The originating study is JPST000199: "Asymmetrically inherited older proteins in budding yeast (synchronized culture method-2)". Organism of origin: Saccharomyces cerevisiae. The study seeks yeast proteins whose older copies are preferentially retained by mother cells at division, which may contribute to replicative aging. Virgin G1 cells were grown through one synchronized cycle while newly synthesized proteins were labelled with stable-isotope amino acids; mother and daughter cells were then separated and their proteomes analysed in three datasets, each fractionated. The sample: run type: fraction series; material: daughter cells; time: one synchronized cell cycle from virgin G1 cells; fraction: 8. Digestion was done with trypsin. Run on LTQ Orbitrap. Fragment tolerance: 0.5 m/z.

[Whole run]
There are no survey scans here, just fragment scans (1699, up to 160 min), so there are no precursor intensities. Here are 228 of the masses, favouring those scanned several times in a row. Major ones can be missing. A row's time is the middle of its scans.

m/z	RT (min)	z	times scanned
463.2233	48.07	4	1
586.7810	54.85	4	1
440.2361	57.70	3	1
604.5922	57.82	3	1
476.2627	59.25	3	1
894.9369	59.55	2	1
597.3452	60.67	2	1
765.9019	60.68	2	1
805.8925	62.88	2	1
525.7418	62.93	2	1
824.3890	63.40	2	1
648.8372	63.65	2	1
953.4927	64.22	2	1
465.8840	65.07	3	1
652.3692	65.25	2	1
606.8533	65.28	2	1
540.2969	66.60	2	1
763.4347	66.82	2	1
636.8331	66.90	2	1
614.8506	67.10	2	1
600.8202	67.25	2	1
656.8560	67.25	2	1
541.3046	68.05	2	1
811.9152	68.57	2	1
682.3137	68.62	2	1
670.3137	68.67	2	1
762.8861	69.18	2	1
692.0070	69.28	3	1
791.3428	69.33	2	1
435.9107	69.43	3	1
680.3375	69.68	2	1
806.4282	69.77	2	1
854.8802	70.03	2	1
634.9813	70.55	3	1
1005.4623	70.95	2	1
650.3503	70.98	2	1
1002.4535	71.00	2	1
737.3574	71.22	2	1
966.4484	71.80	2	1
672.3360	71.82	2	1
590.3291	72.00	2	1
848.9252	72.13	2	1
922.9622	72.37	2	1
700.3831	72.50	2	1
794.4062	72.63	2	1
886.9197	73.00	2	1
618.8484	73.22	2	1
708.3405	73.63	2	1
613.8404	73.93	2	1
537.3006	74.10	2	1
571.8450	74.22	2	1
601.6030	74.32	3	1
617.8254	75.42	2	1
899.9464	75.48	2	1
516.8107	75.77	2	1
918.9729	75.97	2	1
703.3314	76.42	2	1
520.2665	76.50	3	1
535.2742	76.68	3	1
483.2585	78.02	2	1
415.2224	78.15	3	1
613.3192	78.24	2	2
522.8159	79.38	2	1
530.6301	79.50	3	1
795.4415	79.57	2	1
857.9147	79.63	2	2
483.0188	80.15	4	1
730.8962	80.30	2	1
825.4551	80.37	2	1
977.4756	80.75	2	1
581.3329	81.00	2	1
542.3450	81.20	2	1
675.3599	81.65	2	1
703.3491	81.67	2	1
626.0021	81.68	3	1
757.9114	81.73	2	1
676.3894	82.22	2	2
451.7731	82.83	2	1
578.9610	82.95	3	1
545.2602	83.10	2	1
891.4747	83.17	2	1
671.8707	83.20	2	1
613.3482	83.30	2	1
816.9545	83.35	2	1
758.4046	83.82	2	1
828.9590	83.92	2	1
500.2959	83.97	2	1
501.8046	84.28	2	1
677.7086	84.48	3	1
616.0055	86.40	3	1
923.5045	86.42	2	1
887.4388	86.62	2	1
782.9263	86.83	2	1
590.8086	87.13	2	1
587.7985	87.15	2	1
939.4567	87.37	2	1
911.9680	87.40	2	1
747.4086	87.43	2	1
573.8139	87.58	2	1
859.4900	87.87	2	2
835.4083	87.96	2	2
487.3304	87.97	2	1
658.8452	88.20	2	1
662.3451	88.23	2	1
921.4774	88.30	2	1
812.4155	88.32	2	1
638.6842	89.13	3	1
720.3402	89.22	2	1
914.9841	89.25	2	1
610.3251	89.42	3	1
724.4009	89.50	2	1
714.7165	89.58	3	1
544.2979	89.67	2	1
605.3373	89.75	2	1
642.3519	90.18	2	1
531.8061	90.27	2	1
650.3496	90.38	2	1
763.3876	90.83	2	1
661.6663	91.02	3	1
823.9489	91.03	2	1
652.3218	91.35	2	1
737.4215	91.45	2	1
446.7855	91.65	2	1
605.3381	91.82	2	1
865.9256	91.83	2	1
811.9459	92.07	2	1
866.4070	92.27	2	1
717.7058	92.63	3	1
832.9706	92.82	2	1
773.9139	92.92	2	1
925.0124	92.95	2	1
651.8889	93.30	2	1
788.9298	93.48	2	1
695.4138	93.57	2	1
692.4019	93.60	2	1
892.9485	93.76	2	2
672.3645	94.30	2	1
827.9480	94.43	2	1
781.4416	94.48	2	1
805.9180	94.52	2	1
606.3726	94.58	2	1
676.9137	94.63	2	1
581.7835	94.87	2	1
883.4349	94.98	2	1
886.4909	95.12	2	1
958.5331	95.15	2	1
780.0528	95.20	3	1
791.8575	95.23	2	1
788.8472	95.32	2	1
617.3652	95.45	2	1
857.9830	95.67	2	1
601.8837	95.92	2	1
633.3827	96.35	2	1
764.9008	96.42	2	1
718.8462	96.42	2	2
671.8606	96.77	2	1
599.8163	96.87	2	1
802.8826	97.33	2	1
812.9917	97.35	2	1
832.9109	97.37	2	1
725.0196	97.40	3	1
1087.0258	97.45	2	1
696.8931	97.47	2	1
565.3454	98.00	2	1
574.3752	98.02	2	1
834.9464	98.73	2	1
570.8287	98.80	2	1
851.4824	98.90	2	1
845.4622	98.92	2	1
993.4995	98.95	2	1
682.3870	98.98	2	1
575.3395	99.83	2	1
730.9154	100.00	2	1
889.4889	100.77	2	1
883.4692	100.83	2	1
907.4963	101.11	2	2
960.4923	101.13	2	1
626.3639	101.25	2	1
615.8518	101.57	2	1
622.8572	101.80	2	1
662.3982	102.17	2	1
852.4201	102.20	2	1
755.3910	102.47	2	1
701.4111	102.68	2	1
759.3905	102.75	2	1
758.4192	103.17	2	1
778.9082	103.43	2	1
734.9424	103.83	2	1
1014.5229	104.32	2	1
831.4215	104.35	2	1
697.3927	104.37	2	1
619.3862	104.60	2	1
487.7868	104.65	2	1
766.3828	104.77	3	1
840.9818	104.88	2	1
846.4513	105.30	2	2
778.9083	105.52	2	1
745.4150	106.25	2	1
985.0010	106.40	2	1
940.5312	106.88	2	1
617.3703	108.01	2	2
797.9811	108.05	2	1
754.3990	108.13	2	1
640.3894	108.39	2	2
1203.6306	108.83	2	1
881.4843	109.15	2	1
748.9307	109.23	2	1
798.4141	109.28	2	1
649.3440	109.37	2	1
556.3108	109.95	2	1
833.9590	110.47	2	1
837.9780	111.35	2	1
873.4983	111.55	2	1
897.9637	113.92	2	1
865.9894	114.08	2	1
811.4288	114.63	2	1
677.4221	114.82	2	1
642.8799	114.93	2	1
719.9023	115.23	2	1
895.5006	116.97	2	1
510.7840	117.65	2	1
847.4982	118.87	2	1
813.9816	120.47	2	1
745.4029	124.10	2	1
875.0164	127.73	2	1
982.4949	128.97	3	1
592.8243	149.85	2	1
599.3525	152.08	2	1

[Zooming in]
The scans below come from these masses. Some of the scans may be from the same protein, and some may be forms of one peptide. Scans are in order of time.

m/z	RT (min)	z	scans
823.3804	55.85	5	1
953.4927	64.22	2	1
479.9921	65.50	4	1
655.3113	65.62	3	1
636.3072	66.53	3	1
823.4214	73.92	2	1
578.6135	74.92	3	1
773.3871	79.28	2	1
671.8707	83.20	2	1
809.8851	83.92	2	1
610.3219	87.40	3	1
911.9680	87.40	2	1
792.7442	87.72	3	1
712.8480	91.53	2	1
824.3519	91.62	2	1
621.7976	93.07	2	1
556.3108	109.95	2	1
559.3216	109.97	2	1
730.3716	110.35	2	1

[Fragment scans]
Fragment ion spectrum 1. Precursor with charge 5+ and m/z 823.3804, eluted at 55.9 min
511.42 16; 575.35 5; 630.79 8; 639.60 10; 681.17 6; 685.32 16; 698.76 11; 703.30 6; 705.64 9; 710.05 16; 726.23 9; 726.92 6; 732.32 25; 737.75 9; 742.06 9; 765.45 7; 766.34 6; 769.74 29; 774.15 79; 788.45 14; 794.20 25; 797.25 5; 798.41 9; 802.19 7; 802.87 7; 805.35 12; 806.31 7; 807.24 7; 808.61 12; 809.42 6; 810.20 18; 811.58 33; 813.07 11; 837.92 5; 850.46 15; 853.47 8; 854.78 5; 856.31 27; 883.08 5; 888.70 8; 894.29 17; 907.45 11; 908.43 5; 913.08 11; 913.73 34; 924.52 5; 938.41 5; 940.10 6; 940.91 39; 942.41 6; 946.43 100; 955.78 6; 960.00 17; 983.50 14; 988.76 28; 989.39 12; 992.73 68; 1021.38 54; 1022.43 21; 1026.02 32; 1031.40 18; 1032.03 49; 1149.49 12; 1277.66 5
Potential peptides:
- QAQQHHQDHAPGNAEDKTTVGESVNGVQQPASSQSDAMK, fairly confident
From: Transcription elongation factor S-II (DST1, P07273)
Labelled peaks: {"853.47": "y8", "924.52": "y9", "1021.38": "y10", "511.42": "y10^2", "1149.49": "y11", "1277.66": "y12", "732.32": "b20^3", "794.20": "b22^3", "856.31": "b24^3", "894.29": "b25^3", "639.60": "y12^2 or b11^2", "1022.43": "y10 M+1"}

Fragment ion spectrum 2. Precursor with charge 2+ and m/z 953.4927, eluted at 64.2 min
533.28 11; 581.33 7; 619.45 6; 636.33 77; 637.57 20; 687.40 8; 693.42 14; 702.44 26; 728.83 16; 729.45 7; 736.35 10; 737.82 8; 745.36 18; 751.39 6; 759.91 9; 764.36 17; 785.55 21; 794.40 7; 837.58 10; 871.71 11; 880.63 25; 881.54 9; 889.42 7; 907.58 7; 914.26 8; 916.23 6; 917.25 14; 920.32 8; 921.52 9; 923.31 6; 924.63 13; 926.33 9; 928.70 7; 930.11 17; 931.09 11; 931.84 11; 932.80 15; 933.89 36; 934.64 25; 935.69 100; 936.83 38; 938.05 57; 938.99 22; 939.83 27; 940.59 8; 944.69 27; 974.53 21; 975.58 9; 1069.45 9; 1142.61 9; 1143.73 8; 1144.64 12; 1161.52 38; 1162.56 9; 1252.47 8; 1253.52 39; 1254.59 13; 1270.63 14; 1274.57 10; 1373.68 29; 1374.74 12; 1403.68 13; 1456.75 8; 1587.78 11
Potential peptides:
- RHLNDQPNADIVTIGDK, confident
From: ATP synthase subunit gamma, mitochondrial (ATP3, P38077)
Labelled peaks: {"533.28": "y5", "745.36": "y7", "1142.61": "y11", "1270.63": "y12", "693.42": "y13^2", "636.33": "b5", "764.36": "b6", "1161.52": "b10", "581.33": "b10^2", "1274.57": "b11", "1373.68": "b12", "687.40": "b12^2", "737.82": "b13^2", "1587.78": "b14", "794.40": "b14^2", "880.63": "b16^2", "619.45": "b5-NH3", "1456.75": "b13-H2O", "736.35": "a6", "944.69": "prec-H2O^2", "1162.56": "b10 M+1", "1374.74": "b12 M+1"}

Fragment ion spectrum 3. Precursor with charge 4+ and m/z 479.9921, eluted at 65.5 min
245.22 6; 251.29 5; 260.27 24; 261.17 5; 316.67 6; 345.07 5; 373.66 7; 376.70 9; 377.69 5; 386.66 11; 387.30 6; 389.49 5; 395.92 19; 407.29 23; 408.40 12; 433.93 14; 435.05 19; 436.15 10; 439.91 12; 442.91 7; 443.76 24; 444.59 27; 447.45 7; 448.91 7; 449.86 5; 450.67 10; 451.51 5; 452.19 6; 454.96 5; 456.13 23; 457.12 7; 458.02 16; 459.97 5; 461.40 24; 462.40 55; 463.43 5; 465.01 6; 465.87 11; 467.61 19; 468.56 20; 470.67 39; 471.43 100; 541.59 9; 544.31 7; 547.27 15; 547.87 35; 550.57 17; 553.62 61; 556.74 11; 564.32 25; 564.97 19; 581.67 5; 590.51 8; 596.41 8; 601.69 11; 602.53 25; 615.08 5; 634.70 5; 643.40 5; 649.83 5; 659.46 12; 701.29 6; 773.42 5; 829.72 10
Potential peptides:
- IHEHDGTPYEHIVEIK, confident
From: Transcription initiation factor TFIID subunit 2 (TAF2, P23255)
Labelled peaks: {"260.27": "y2", "564.32": "y9^2", "376.70": "y9^3", "615.08": "y10^2", "643.40": "y11^2", "251.29": "b2", "395.92": "b7^2", "444.59": "b8^2", "829.72": "b14^2", "553.62": "b14^3"}

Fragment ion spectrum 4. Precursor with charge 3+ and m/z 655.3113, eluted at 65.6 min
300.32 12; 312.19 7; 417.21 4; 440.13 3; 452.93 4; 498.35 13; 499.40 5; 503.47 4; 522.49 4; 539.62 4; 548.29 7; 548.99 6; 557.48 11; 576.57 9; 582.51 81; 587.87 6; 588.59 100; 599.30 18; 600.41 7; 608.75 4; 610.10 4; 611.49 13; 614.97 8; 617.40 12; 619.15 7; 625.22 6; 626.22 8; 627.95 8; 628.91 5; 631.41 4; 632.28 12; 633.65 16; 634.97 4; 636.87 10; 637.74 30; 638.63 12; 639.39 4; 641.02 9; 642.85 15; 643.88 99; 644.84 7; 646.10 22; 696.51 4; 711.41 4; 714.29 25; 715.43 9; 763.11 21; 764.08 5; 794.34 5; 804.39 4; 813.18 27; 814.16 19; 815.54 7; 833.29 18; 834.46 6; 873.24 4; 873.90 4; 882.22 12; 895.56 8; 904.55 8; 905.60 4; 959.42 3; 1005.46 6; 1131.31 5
Potential peptides:
- NSHTGDVTFTALDTGEHR[Label:13C(6)], fairly confident
From: Protein ERP5 (ERP5, P38819)
Labelled peaks: {"833.29": "y7", "904.55": "y8", "1005.46": "y9", "576.57": "y10^2", "763.11": "y14^2", "813.18": "y15^2", "882.22": "y16^2", "588.59": "y16^3", "617.40": "y17^3", "440.13": "b4", "711.41": "b7", "959.42": "b9", "300.32": "y2-H2O", "582.51": "y16-H2O^3", "794.34": "b8-H2O", "557.48": "b11-H2O^2", "834.46": "y7 M+1", "905.60": "y8 M+1"}

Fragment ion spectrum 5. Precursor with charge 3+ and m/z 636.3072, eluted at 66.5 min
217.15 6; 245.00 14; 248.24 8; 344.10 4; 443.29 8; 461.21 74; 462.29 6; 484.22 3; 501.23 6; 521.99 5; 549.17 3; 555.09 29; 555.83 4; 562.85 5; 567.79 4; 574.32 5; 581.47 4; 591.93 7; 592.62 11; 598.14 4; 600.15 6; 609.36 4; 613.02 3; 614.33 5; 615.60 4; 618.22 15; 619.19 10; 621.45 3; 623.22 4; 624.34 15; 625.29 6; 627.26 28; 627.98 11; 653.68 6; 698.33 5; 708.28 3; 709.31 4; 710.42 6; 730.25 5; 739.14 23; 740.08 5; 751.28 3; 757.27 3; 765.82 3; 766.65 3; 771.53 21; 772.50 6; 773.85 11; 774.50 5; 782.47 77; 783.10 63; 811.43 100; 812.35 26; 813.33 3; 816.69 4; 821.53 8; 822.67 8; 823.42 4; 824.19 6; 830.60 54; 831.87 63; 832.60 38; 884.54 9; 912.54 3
Potential peptides:
- DEVSGNNLYVYYIETK, fairly confident
From: Transposon Ty1-ER1 Gag-Pol polyprotein (TY1B-ER1, Q03612) (or a close relative)
Labelled peaks: {"248.24": "y2", "710.42": "y11^2", "739.14": "y12^2", "782.47": "y13^2", "831.87": "y14^2", "245.00": "b2", "344.10": "b3", "627.98": "b11^2", "830.60": "b14^2", "821.53": "b14-H2O^2", "217.15": "a2", "773.85": "y13-NH3^2 or y13-H2O^2"}

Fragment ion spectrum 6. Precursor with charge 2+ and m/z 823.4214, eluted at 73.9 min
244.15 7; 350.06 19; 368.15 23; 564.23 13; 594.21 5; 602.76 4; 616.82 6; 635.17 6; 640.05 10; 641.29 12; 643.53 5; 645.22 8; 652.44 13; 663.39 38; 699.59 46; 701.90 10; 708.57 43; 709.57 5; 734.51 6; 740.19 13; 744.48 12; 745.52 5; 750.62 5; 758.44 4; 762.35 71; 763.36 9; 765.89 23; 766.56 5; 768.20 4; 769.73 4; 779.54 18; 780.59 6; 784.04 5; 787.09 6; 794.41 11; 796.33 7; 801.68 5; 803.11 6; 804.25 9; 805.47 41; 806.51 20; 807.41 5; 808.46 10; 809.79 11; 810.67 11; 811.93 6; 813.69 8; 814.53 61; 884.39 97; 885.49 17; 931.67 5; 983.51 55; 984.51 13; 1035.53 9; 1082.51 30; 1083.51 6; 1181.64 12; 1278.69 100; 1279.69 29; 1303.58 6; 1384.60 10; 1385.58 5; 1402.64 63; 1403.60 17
Potential peptides:
- DDHPVVVPNC[Carbamidomethyl]VAVPK, confident
From: Actin-like protein ARP8 (ARP8, Q12386)
Labelled peaks: {"244.15": "y2", "884.39": "y8", "983.51": "y9", "1082.51": "y10", "1181.64": "y11", "1278.69": "y12", "640.05": "y12^2", "708.57": "y13^2", "765.89": "y14^2", "368.15": "b3", "564.23": "b5", "663.39": "b6", "762.35": "b7", "616.82": "b11^2", "1303.58": "b12", "652.44": "b12^2", "1402.64": "b13", "701.90": "b13^2", "350.06": "b3-H2O", "645.22": "b6-H2O", "744.48": "b7-H2O", "1384.60": "b13-H2O", "635.17": "a6", "814.53": "prec-H2O^2", "745.52": "b7-H2O M+1", "763.36": "b7 M+1", "885.49": "y8 M+1", "984.51": "y9 M+1", "1083.51": "y10 M+1", "1279.69": "y12 M+1", "1403.60": "b13 M+1"}

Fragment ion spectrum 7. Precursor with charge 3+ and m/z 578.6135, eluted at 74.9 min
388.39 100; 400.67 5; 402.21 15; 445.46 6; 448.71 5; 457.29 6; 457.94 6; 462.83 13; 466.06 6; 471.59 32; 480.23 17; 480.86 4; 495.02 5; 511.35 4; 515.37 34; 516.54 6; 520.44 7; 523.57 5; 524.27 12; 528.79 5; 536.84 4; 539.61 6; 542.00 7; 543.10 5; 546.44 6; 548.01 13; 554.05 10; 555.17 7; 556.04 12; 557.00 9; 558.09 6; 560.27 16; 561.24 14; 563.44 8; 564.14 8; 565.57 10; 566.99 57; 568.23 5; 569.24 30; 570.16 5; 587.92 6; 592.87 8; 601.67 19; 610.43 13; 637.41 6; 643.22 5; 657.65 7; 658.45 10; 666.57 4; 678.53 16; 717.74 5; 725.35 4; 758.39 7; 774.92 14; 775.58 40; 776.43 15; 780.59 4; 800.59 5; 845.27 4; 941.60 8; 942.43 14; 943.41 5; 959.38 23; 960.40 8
Potential peptides:
- FSHDGVDSNPYINIR, confident
From: Transcription factor tau 138 kDa subunit (TFC3, P34111)
Labelled peaks: {"402.21": "y3", "515.37": "y4", "678.53": "y5", "775.58": "y6", "388.39": "y6^2", "445.46": "y7^2", "546.44": "y9^2", "643.22": "b6", "758.39": "b7", "845.27": "b8", "959.38": "b9", "528.79": "b10^2", "610.43": "b11^2", "471.59": "b9-H2O^2 or b9-NH3^2", "516.54": "y4 M+1", "776.43": "y6 M+1", "960.40": "b9 M+1"}

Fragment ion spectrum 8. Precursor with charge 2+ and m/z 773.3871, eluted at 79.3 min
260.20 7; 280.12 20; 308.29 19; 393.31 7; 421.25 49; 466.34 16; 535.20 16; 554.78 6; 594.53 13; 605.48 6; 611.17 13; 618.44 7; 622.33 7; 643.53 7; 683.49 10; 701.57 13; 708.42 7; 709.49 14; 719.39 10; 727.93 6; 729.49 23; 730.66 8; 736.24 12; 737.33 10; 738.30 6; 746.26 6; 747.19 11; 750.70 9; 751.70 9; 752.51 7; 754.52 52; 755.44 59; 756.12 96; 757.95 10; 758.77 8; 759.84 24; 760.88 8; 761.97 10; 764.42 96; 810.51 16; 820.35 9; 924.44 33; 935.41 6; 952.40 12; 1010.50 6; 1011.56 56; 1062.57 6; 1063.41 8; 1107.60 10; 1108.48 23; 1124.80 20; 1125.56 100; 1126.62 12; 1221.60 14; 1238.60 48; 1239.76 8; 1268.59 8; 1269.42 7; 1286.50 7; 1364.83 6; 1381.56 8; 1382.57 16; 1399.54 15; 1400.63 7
Potential peptides:
- C[Carbamidomethyl]FINSNTDQSLIK[Label:13C(6)], confident
From: Inhibitory regulator protein IRA1 (IRA1, P18963)
Labelled peaks: {"466.34": "y4", "594.53": "y5", "709.49": "y6", "810.51": "y7", "924.44": "y8", "1011.56": "y9", "1125.56": "y10", "1238.60": "y11", "308.29": "b2", "421.25": "b3", "535.20": "b4", "622.33": "b5", "736.24": "b6", "952.40": "b8", "1107.60": "y10-H2O", "1108.48": "y10-NH3", "1221.60": "y11-NH3", "719.39": "b6-NH3", "820.35": "b7-NH3", "935.41": "b8-NH3", "1062.57": "b9-H2O", "1063.41": "b9-NH3", "280.12": "a2", "393.31": "a3", "708.42": "a6", "764.42": "prec-H2O^2", "1126.62": "y10 M+1", "1239.76": "y11 M+1"}

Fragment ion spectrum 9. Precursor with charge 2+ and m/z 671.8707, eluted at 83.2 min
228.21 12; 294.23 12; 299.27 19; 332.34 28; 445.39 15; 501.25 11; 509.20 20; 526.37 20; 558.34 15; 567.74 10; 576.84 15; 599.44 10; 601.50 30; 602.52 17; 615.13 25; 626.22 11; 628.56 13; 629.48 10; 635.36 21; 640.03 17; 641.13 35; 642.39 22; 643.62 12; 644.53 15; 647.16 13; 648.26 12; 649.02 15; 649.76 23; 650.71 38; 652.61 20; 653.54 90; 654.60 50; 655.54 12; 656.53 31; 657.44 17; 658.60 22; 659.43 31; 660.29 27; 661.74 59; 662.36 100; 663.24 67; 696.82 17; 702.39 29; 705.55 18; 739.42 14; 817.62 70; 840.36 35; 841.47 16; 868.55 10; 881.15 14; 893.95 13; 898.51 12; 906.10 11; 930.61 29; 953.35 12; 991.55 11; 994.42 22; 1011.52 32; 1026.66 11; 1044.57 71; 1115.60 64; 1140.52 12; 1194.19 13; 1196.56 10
Potential peptides:
- NLANLDSGLIGQK, confident
From: Transcriptional protein SWT1 (SWT1, Q12104)
Labelled peaks: {"332.34": "y3", "445.39": "y4", "558.34": "y5", "702.39": "y7", "817.62": "y8", "930.61": "y9", "1044.57": "y10", "1115.60": "y11", "228.21": "b2", "299.27": "b3", "526.37": "b5", "641.13": "b6", "898.51": "b9", "1011.52": "b10", "1196.56": "b12", "509.20": "b5-NH3", "994.42": "b10-NH3", "615.13": "y12^2 or y6"}

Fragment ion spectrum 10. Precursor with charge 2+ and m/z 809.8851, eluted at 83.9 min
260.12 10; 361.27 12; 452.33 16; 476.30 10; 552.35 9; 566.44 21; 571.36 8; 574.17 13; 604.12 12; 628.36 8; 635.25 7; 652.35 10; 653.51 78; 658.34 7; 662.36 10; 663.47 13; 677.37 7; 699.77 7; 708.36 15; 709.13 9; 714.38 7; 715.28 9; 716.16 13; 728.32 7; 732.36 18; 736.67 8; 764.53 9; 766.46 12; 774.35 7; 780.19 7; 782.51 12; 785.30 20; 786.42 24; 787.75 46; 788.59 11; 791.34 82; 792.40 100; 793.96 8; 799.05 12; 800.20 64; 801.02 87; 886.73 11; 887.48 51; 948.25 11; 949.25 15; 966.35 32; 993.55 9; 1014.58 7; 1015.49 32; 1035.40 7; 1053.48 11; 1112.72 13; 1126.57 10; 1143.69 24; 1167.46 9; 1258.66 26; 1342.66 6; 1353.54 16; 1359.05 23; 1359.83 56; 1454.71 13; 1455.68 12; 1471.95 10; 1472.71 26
Potential peptides:
- C[Carbamidomethyl]VTDQQAYSNWLK[Label:13C(6)], confident
From: Uncharacterized protein YKL023W (YKL023W, P36103)
Labelled peaks: {"452.33": "y3", "566.44": "y4", "653.51": "y5", "887.48": "y7", "1015.49": "y8", "1143.69": "y9", "1258.66": "y10", "1359.83": "y11", "260.12": "b2", "361.27": "b3", "476.30": "b4", "604.12": "b5", "732.36": "b6", "966.35": "b8", "1053.48": "b9", "1167.46": "b10", "1353.54": "b11", "635.25": "y5-H2O", "1126.57": "y9-NH3", "1342.66": "y11-NH3", "714.38": "b6-H2O", "715.28": "b6-NH3", "785.30": "b7-H2O", "786.42": "b7-NH3", "1035.40": "b9-H2O", "801.02": "prec-H2O^2"}

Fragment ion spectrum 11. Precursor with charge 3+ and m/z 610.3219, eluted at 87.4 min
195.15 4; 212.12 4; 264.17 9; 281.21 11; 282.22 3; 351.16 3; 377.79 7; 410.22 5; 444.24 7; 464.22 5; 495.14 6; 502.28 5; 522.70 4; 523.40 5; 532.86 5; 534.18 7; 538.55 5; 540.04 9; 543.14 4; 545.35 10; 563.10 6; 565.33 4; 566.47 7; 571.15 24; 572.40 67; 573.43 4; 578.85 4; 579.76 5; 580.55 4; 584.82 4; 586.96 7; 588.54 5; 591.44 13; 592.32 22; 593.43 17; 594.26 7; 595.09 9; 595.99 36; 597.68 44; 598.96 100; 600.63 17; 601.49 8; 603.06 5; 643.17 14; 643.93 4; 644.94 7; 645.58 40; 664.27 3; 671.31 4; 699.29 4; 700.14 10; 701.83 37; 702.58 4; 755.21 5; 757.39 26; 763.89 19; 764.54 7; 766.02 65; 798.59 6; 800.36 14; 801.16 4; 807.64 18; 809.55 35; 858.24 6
Potential peptides:
- NPSQIVTTLDHDIQNK[Label:13C(6)], confident
From: Homoaconitase, mitochondrial (LYS4, P49367)
Labelled peaks: {"545.35": "y9^2", "595.99": "y10^2", "645.58": "y11^2", "701.83": "y12^2", "766.02": "y13^2", "809.55": "y14^2", "572.40": "y15^3", "212.12": "b2", "281.21": "b3-H2O", "540.04": "y14^3 or b5"}

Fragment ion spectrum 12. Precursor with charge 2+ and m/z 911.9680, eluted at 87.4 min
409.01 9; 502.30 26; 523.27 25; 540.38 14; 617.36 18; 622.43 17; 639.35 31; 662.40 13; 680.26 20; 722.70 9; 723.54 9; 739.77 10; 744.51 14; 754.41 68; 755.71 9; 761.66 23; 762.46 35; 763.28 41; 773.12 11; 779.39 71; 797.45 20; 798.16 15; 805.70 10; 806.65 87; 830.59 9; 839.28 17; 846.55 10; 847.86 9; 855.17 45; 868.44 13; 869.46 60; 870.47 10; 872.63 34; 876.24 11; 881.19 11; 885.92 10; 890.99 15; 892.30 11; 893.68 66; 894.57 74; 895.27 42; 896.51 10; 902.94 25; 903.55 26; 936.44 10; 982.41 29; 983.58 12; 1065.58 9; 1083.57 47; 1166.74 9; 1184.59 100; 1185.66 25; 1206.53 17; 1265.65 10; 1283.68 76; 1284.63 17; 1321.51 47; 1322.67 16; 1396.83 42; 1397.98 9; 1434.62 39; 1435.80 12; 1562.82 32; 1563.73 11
Potential peptides:
- NPSQIVTTLDHDIQNK, confident
From: Homoaconitase, mitochondrial (LYS4, P49367)
Labelled peaks: {"502.30": "y4", "617.36": "y5", "754.41": "y6", "869.46": "y7", "982.41": "y8", "1083.57": "y9", "1184.59": "y10", "1283.68": "y11", "1396.83": "y12", "763.28": "y13^2", "806.65": "y14^2", "855.17": "y15^2", "540.38": "b5", "639.35": "b6", "1206.53": "b11", "1321.51": "b12", "1434.62": "b13", "1562.82": "b14", "1065.58": "y9-H2O", "1265.65": "y11-H2O", "523.27": "b5-NH3", "622.43": "b6-NH3", "936.44": "b9-H2O", "902.94": "prec-H2O^2", "870.47": "y7 M+1", "983.58": "y8 M+1", "1185.66": "y10 M+1", "1284.63": "y11 M+1", "1322.67": "b12 M+1", "1397.98": "y12 M+1", "1435.80": "b13 M+1", "1563.73": "b14 M+1"}

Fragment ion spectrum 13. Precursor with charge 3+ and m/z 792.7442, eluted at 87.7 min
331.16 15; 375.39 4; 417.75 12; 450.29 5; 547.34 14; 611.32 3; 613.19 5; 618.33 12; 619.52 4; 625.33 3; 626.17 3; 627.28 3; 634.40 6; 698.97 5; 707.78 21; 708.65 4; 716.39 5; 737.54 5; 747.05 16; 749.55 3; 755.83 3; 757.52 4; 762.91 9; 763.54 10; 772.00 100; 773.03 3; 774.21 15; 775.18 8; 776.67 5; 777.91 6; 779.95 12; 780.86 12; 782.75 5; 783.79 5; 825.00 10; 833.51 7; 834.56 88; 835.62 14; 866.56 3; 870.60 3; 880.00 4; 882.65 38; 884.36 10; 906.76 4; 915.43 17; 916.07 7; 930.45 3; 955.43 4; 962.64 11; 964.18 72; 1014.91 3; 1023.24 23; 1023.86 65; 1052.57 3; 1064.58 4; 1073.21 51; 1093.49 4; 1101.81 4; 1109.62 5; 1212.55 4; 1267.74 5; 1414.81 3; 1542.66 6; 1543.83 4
Potential peptides:
- C[Carbamidomethyl]AVLYDR[Label:13C(6)]PASQFQPLAGDISR[Label:13C(6)], fairly confident
From: Chitobiosyldiphosphodolichol beta-mannosyltransferase (ALG1, P16661)
Labelled peaks: {"737.54": "y7", "834.56": "y8", "417.75": "y8^2", "962.64": "y9", "1109.62": "y10", "747.05": "y14^2", "1023.86": "y18^2", "1073.21": "y19^2", "331.16": "b3", "884.36": "b7", "1052.57": "b9", "1267.74": "b11", "634.40": "b11^2", "1414.81": "b12", "707.78": "b12^2", "1542.66": "b13", "772.00": "b13^2", "866.56": "b7-H2O", "762.91": "b13-H2O^2", "835.62": "y8 M+1", "1543.83": "b13 M+1"}

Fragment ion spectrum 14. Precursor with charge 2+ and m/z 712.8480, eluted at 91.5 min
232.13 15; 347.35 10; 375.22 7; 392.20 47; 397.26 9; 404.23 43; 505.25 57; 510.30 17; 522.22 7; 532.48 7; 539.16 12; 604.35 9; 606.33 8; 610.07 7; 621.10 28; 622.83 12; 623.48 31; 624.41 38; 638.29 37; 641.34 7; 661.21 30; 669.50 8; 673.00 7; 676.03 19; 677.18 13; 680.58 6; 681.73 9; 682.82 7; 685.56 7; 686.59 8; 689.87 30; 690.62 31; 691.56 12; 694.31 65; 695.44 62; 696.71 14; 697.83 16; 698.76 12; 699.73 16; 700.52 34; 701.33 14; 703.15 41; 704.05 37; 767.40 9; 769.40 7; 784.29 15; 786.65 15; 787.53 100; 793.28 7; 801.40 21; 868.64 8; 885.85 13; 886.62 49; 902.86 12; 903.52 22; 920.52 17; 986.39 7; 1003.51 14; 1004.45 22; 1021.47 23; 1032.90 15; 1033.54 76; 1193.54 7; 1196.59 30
Potential peptides:
- NNYFVYLTGDGR[Label:13C(6)], fairly confident
From: Aspartate aminotransferase, mitochondrial (AAT1, Q01802)
Labelled peaks: {"624.41": "y6", "787.53": "y7", "886.62": "y8", "1033.54": "y9", "1196.59": "y10", "392.20": "b3", "539.16": "b4", "638.29": "b5", "801.40": "b6", "606.33": "y6-H2O", "769.40": "y7-H2O", "375.22": "b3-NH3", "522.22": "b4-NH3", "784.29": "b6-NH3"}

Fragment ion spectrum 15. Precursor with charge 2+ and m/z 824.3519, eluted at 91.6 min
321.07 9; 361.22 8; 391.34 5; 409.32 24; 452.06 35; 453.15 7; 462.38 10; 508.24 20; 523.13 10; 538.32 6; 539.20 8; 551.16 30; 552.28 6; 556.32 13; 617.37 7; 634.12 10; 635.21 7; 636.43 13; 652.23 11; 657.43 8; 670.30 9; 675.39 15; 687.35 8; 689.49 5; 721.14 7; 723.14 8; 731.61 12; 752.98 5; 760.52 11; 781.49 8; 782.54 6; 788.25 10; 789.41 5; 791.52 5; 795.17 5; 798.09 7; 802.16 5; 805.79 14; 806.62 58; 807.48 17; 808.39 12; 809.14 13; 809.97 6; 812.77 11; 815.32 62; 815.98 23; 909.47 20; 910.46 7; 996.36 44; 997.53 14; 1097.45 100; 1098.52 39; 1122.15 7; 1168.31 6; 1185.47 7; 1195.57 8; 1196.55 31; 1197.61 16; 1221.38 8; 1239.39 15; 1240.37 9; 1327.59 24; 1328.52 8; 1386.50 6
Potential peptides:
- C[Carbamidomethyl]C[Carbamidomethyl]MVTSSWQVFDK, confident
From: Serine/threonine-protein phosphatase 4 regulatory subunit 2 (PSY4, P38193)
Labelled peaks: {"409.32": "y3", "508.24": "y4", "636.43": "y5", "909.47": "y7", "996.36": "y8", "1097.45": "y9", "1196.55": "y10", "1327.59": "y11", "321.07": "b2", "452.06": "b3", "551.16": "b4", "652.23": "b5", "1239.39": "b10", "1386.50": "b11", "634.12": "b5-H2O", "721.14": "b6-H2O", "1221.38": "b10-H2O", "523.13": "a4", "815.32": "prec-H2O^2", "453.15": "b3 M+1", "552.28": "b4 M+1", "910.46": "y7 M+1", "997.53": "y8 M+1", "1098.52": "y9 M+1", "1197.61": "y10 M+1", "1240.37": "b10 M+1", "1328.52": "y11 M+1"}

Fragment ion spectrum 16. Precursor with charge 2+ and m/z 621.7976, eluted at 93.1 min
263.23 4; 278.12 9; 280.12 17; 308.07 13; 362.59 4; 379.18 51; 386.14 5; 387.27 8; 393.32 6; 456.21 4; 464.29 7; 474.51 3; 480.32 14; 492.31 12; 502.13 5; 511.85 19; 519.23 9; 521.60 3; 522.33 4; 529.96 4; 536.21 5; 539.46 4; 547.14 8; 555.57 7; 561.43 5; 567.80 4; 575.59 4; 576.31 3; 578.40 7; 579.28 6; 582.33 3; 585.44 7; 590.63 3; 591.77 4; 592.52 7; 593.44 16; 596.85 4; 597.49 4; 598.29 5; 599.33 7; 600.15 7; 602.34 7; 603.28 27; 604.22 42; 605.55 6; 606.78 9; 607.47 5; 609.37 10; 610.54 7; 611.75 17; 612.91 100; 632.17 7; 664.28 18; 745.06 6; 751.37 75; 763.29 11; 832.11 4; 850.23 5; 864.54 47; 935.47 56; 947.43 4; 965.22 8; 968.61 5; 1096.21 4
Potential peptides:
- C[Carbamidomethyl]FALSALSDMK, confident
From: AP-3 complex subunit beta (APL6, P46682)
Labelled peaks: {"278.12": "y2", "393.32": "y3", "480.32": "y4", "593.44": "y5", "664.28": "y6", "751.37": "y7", "864.54": "y8", "935.47": "y9", "308.07": "b2", "379.18": "b3", "492.31": "b4", "763.29": "b7", "576.31": "y5-NH3", "947.43": "b9-H2O", "280.12": "a2", "464.29": "a4", "612.91": "prec-H2O^2"}

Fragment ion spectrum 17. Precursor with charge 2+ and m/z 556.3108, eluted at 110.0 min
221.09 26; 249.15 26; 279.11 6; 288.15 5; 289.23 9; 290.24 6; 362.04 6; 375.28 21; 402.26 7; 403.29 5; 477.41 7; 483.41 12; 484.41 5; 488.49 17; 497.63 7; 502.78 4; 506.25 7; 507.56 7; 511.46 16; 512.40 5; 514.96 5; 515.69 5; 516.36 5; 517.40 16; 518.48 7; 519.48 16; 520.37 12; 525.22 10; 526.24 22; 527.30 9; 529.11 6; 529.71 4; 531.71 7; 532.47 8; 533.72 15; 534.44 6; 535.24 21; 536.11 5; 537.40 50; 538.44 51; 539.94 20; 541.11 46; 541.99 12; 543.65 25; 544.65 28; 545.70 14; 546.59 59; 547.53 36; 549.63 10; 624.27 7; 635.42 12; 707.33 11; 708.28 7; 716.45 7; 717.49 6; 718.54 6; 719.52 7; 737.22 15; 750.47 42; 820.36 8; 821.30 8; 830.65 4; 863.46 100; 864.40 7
Potential peptides:
- TFIDFLSIR, confident
From: Ribosomal RNA-processing protein 12 (RRP12, Q12754)
Labelled peaks: {"288.15": "y2", "375.28": "y3", "488.49": "y4", "635.42": "y5", "750.47": "y6", "863.46": "y7", "249.15": "b2", "477.41": "b4", "624.27": "b5", "221.09": "a2", "864.40": "y7 M+1"}

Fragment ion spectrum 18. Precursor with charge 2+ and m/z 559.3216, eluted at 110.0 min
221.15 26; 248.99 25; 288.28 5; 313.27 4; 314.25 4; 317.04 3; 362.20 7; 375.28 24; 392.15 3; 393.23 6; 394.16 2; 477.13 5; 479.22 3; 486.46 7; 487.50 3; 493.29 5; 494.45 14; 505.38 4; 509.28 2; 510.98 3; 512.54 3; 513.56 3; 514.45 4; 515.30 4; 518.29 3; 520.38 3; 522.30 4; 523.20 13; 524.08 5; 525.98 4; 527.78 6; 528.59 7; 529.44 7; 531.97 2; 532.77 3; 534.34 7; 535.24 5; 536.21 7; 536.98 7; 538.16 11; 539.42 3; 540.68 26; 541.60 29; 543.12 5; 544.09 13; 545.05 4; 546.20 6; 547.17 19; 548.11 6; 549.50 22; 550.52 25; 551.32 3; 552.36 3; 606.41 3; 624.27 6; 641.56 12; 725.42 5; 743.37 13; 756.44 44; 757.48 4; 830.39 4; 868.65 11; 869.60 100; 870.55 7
Against scan 17, the neutral mass is about 6.02 Da heavier. Shared peaks include scan 17's b2. Moved by the same mass: scan 17's y4 to 494.45, y5 to 641.56, y6 to 756.44, y7 to 869.60.
Potential peptides:
- TFIDFLSIR[Label:13C(6)], confident
From: Ribosomal RNA-processing protein 12 (RRP12, Q12754)
Labelled peaks: {"494.45": "y4", "641.56": "y5", "756.44": "y6", "869.60": "y7", "248.99": "b2", "362.20": "b3", "606.41": "b5-H2O", "221.15": "a2", "550.52": "prec-H2O^2", "757.48": "y6 M+1", "870.55": "y7 M+1"}

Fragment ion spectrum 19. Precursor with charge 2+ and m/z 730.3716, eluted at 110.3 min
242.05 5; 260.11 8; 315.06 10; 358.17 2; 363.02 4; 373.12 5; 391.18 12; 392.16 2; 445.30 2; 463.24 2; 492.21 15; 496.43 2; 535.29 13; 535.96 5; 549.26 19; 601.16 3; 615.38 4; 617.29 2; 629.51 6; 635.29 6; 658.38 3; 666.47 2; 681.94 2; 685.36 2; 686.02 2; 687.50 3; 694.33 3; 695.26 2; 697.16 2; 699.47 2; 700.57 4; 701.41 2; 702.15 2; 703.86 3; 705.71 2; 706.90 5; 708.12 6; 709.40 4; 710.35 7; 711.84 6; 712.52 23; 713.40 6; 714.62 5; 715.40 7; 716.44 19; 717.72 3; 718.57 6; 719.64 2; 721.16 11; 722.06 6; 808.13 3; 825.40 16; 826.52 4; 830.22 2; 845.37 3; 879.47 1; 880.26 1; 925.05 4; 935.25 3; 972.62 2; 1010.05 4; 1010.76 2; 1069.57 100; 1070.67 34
Potential peptides:
- DSGMPFPISYLAR[Label:13C(6)], confident
From: Glutathione S-transferase 1 (GTT1, P40582)
Labelled peaks: {"615.38": "y5", "825.40": "y7", "972.62": "y8", "1069.57": "y9", "535.29": "y9^2", "629.51": "y11^2", "260.11": "b3", "391.18": "b4", "635.29": "b6", "845.37": "b8", "710.35": "y6-H2O", "242.05": "b3-H2O", "373.12": "b4-H2O", "617.29": "b6-H2O", "721.16": "prec-H2O^2", "392.16": "b4 M+1", "826.52": "y7 M+1", "1070.67": "y9 M+1"}

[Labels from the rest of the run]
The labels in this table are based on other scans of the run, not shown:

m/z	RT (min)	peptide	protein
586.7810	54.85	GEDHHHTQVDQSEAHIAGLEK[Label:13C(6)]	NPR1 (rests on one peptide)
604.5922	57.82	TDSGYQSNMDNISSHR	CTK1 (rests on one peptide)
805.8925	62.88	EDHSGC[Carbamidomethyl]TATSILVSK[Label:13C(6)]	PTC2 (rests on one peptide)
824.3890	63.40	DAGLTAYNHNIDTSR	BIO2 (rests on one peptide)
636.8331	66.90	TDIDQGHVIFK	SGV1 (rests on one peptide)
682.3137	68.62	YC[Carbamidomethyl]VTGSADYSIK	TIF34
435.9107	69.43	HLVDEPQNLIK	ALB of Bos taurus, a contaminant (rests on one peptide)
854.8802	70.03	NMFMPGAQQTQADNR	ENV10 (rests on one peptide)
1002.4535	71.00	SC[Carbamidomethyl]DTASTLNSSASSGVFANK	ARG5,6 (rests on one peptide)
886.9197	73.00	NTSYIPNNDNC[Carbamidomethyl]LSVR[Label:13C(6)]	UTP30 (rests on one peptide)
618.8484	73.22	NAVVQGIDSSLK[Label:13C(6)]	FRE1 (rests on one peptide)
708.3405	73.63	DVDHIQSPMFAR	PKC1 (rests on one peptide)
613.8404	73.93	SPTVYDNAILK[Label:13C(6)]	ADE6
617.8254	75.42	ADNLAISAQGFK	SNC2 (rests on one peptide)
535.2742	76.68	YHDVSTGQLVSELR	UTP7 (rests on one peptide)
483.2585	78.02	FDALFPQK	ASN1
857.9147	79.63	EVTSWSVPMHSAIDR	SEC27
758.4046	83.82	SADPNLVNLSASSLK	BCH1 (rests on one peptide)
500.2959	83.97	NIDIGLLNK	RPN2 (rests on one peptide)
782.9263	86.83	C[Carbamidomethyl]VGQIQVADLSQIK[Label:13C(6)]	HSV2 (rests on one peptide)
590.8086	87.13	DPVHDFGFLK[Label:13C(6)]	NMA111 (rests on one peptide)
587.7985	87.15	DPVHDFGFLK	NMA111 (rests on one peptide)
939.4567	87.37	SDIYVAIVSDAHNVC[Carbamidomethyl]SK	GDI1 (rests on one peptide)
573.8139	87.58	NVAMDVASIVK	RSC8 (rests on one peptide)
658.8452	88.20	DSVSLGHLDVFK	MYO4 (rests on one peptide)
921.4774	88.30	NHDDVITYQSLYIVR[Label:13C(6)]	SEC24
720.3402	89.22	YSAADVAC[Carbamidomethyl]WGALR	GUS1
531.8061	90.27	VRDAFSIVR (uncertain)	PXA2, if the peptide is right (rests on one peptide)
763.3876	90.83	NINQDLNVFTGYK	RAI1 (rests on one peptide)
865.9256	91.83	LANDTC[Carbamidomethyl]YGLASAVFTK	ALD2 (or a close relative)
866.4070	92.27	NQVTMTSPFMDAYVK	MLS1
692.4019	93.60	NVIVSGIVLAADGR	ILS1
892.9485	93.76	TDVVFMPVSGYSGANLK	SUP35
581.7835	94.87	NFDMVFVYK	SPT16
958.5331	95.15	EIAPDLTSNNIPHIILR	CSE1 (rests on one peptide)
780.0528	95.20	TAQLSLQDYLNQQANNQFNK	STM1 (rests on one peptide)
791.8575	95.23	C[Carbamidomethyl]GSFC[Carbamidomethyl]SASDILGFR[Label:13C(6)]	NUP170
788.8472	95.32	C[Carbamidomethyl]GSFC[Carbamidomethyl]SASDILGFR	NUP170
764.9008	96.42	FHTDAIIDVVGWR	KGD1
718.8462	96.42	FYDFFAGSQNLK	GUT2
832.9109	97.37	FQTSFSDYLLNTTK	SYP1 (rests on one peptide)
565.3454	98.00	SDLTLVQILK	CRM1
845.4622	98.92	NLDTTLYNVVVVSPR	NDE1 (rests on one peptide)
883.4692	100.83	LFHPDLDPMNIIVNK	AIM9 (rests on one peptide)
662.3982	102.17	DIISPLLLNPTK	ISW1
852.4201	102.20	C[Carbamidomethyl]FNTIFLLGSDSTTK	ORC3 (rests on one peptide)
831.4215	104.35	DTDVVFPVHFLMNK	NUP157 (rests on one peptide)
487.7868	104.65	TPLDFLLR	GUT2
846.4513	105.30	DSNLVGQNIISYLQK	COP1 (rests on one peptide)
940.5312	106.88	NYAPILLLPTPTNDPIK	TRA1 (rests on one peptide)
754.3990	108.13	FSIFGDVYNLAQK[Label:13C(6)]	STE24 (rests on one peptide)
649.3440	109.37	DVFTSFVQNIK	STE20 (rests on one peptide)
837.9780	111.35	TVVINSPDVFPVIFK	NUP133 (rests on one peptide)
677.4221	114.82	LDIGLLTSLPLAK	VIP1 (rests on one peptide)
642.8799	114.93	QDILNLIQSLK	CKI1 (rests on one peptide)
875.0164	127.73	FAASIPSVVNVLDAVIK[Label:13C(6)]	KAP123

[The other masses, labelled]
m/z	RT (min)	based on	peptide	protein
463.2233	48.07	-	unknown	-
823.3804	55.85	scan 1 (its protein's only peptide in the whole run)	QAQQHHQDHAPGNAEDKTTVGESVNGVQQPASSQSDAMK	DST1 (rests on one peptide)
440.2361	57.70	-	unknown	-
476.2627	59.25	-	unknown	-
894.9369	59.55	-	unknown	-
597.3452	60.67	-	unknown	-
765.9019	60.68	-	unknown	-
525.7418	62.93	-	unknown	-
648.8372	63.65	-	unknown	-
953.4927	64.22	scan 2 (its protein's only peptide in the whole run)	RHLNDQPNADIVTIGDK	ATP3 (rests on one peptide)
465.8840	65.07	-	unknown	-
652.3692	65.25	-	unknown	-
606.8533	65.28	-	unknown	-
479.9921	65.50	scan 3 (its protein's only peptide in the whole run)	IHEHDGTPYEHIVEIK	TAF2 (rests on one peptide)
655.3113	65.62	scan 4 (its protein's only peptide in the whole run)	NSHTGDVTFTALDTGEHR[Label:13C(6)]	ERP5 (rests on one peptide)
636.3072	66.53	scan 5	DEVSGNNLYVYYIETK	TY1B-ER1 (or a close relative)
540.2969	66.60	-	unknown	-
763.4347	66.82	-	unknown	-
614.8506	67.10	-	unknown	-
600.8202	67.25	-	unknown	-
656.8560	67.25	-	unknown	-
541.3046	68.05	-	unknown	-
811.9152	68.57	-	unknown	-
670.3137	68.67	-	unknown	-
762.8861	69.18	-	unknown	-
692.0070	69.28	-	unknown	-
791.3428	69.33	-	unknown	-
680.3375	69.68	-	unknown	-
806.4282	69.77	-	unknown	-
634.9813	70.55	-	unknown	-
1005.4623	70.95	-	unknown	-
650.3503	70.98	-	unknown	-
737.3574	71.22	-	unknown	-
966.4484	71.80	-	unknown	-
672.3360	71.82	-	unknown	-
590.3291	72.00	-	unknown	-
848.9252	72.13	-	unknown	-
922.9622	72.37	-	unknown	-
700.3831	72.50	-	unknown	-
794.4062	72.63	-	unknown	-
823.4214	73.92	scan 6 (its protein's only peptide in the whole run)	DDHPVVVPNC[Carbamidomethyl]VAVPK	ARP8 (rests on one peptide)
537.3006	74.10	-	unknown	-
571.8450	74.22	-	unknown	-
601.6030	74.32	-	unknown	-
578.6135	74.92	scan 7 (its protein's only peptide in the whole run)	FSHDGVDSNPYINIR	TFC3 (rests on one peptide)
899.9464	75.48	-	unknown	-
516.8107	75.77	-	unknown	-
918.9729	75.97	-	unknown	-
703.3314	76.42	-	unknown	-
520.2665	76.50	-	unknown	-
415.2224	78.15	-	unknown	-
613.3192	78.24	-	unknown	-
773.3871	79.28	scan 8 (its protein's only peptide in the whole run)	C[Carbamidomethyl]FINSNTDQSLIK[Label:13C(6)]	IRA1 (rests on one peptide)
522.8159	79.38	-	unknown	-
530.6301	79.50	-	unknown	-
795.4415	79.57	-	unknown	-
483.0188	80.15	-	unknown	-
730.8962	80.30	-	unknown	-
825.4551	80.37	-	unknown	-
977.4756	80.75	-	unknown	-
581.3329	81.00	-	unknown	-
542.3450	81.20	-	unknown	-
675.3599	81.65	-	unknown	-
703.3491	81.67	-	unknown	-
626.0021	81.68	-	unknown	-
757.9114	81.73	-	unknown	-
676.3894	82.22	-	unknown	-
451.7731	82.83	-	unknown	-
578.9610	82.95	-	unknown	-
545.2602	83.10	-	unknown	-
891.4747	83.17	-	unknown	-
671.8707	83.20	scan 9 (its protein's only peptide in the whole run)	NLANLDSGLIGQK	SWT1 (rests on one peptide)
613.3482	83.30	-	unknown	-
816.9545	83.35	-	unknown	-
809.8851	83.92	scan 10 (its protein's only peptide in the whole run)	C[Carbamidomethyl]VTDQQAYSNWLK[Label:13C(6)]	YKL023W (rests on one peptide)
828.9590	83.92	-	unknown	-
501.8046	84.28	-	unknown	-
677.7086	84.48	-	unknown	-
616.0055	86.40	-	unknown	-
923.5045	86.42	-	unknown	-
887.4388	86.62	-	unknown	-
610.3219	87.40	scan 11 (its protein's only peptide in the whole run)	NPSQIVTTLDHDIQNK[Label:13C(6)]	LYS4 (rests on one peptide)
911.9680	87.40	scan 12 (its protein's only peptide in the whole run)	NPSQIVTTLDHDIQNK	LYS4 (rests on one peptide)
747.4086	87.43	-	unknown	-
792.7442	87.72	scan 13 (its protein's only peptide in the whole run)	C[Carbamidomethyl]AVLYDR[Label:13C(6)]PASQFQPLAGDISR[Label:13C(6)]	ALG1 (rests on one peptide)
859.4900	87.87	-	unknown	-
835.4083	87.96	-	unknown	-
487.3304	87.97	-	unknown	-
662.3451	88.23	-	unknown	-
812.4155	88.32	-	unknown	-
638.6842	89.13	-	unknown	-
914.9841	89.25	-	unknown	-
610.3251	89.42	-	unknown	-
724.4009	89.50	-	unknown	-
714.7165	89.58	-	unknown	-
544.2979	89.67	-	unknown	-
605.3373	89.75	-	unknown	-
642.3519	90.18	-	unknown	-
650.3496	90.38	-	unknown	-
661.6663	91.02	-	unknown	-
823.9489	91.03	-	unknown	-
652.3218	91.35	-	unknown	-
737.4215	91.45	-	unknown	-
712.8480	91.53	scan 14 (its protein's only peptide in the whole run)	NNYFVYLTGDGR[Label:13C(6)]	AAT1 (rests on one peptide)
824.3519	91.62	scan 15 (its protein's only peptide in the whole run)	C[Carbamidomethyl]C[Carbamidomethyl]MVTSSWQVFDK	PSY4 (rests on one peptide)
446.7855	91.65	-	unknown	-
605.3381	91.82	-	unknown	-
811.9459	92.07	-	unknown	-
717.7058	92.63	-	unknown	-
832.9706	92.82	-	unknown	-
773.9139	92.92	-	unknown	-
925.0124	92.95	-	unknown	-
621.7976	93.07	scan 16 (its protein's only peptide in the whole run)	C[Carbamidomethyl]FALSALSDMK	APL6 (rests on one peptide)
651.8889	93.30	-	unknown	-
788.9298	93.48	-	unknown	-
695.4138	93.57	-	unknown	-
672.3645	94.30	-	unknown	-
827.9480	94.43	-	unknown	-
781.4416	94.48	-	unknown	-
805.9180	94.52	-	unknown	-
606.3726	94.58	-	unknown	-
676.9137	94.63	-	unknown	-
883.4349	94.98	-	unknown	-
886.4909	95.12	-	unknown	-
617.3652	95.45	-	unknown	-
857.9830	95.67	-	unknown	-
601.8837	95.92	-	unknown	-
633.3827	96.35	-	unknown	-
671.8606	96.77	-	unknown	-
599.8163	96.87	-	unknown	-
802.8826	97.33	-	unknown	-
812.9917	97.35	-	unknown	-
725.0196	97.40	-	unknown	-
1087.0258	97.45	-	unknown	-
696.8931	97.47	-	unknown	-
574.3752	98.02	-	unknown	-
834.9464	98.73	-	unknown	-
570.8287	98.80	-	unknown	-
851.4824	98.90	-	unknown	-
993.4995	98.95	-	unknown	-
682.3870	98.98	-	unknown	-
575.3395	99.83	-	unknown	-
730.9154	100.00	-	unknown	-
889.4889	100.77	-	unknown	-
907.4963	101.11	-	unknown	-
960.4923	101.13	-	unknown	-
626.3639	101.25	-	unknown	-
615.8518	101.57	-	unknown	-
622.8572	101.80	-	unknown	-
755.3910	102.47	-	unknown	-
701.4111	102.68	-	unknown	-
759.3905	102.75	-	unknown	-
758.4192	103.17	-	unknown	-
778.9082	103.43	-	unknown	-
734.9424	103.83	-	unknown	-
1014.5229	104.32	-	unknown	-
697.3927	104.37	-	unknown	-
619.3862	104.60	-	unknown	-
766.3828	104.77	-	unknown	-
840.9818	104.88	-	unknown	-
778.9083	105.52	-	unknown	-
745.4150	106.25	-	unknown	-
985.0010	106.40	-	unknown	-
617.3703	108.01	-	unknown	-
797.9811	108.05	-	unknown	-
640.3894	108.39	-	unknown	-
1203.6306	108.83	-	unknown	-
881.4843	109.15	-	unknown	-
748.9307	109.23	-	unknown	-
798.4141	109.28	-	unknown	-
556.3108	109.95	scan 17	TFIDFLSIR	RRP12
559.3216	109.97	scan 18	TFIDFLSIR[Label:13C(6)]	RRP12
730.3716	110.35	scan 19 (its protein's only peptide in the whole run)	DSGMPFPISYLAR[Label:13C(6)]	GTT1 (rests on one peptide)
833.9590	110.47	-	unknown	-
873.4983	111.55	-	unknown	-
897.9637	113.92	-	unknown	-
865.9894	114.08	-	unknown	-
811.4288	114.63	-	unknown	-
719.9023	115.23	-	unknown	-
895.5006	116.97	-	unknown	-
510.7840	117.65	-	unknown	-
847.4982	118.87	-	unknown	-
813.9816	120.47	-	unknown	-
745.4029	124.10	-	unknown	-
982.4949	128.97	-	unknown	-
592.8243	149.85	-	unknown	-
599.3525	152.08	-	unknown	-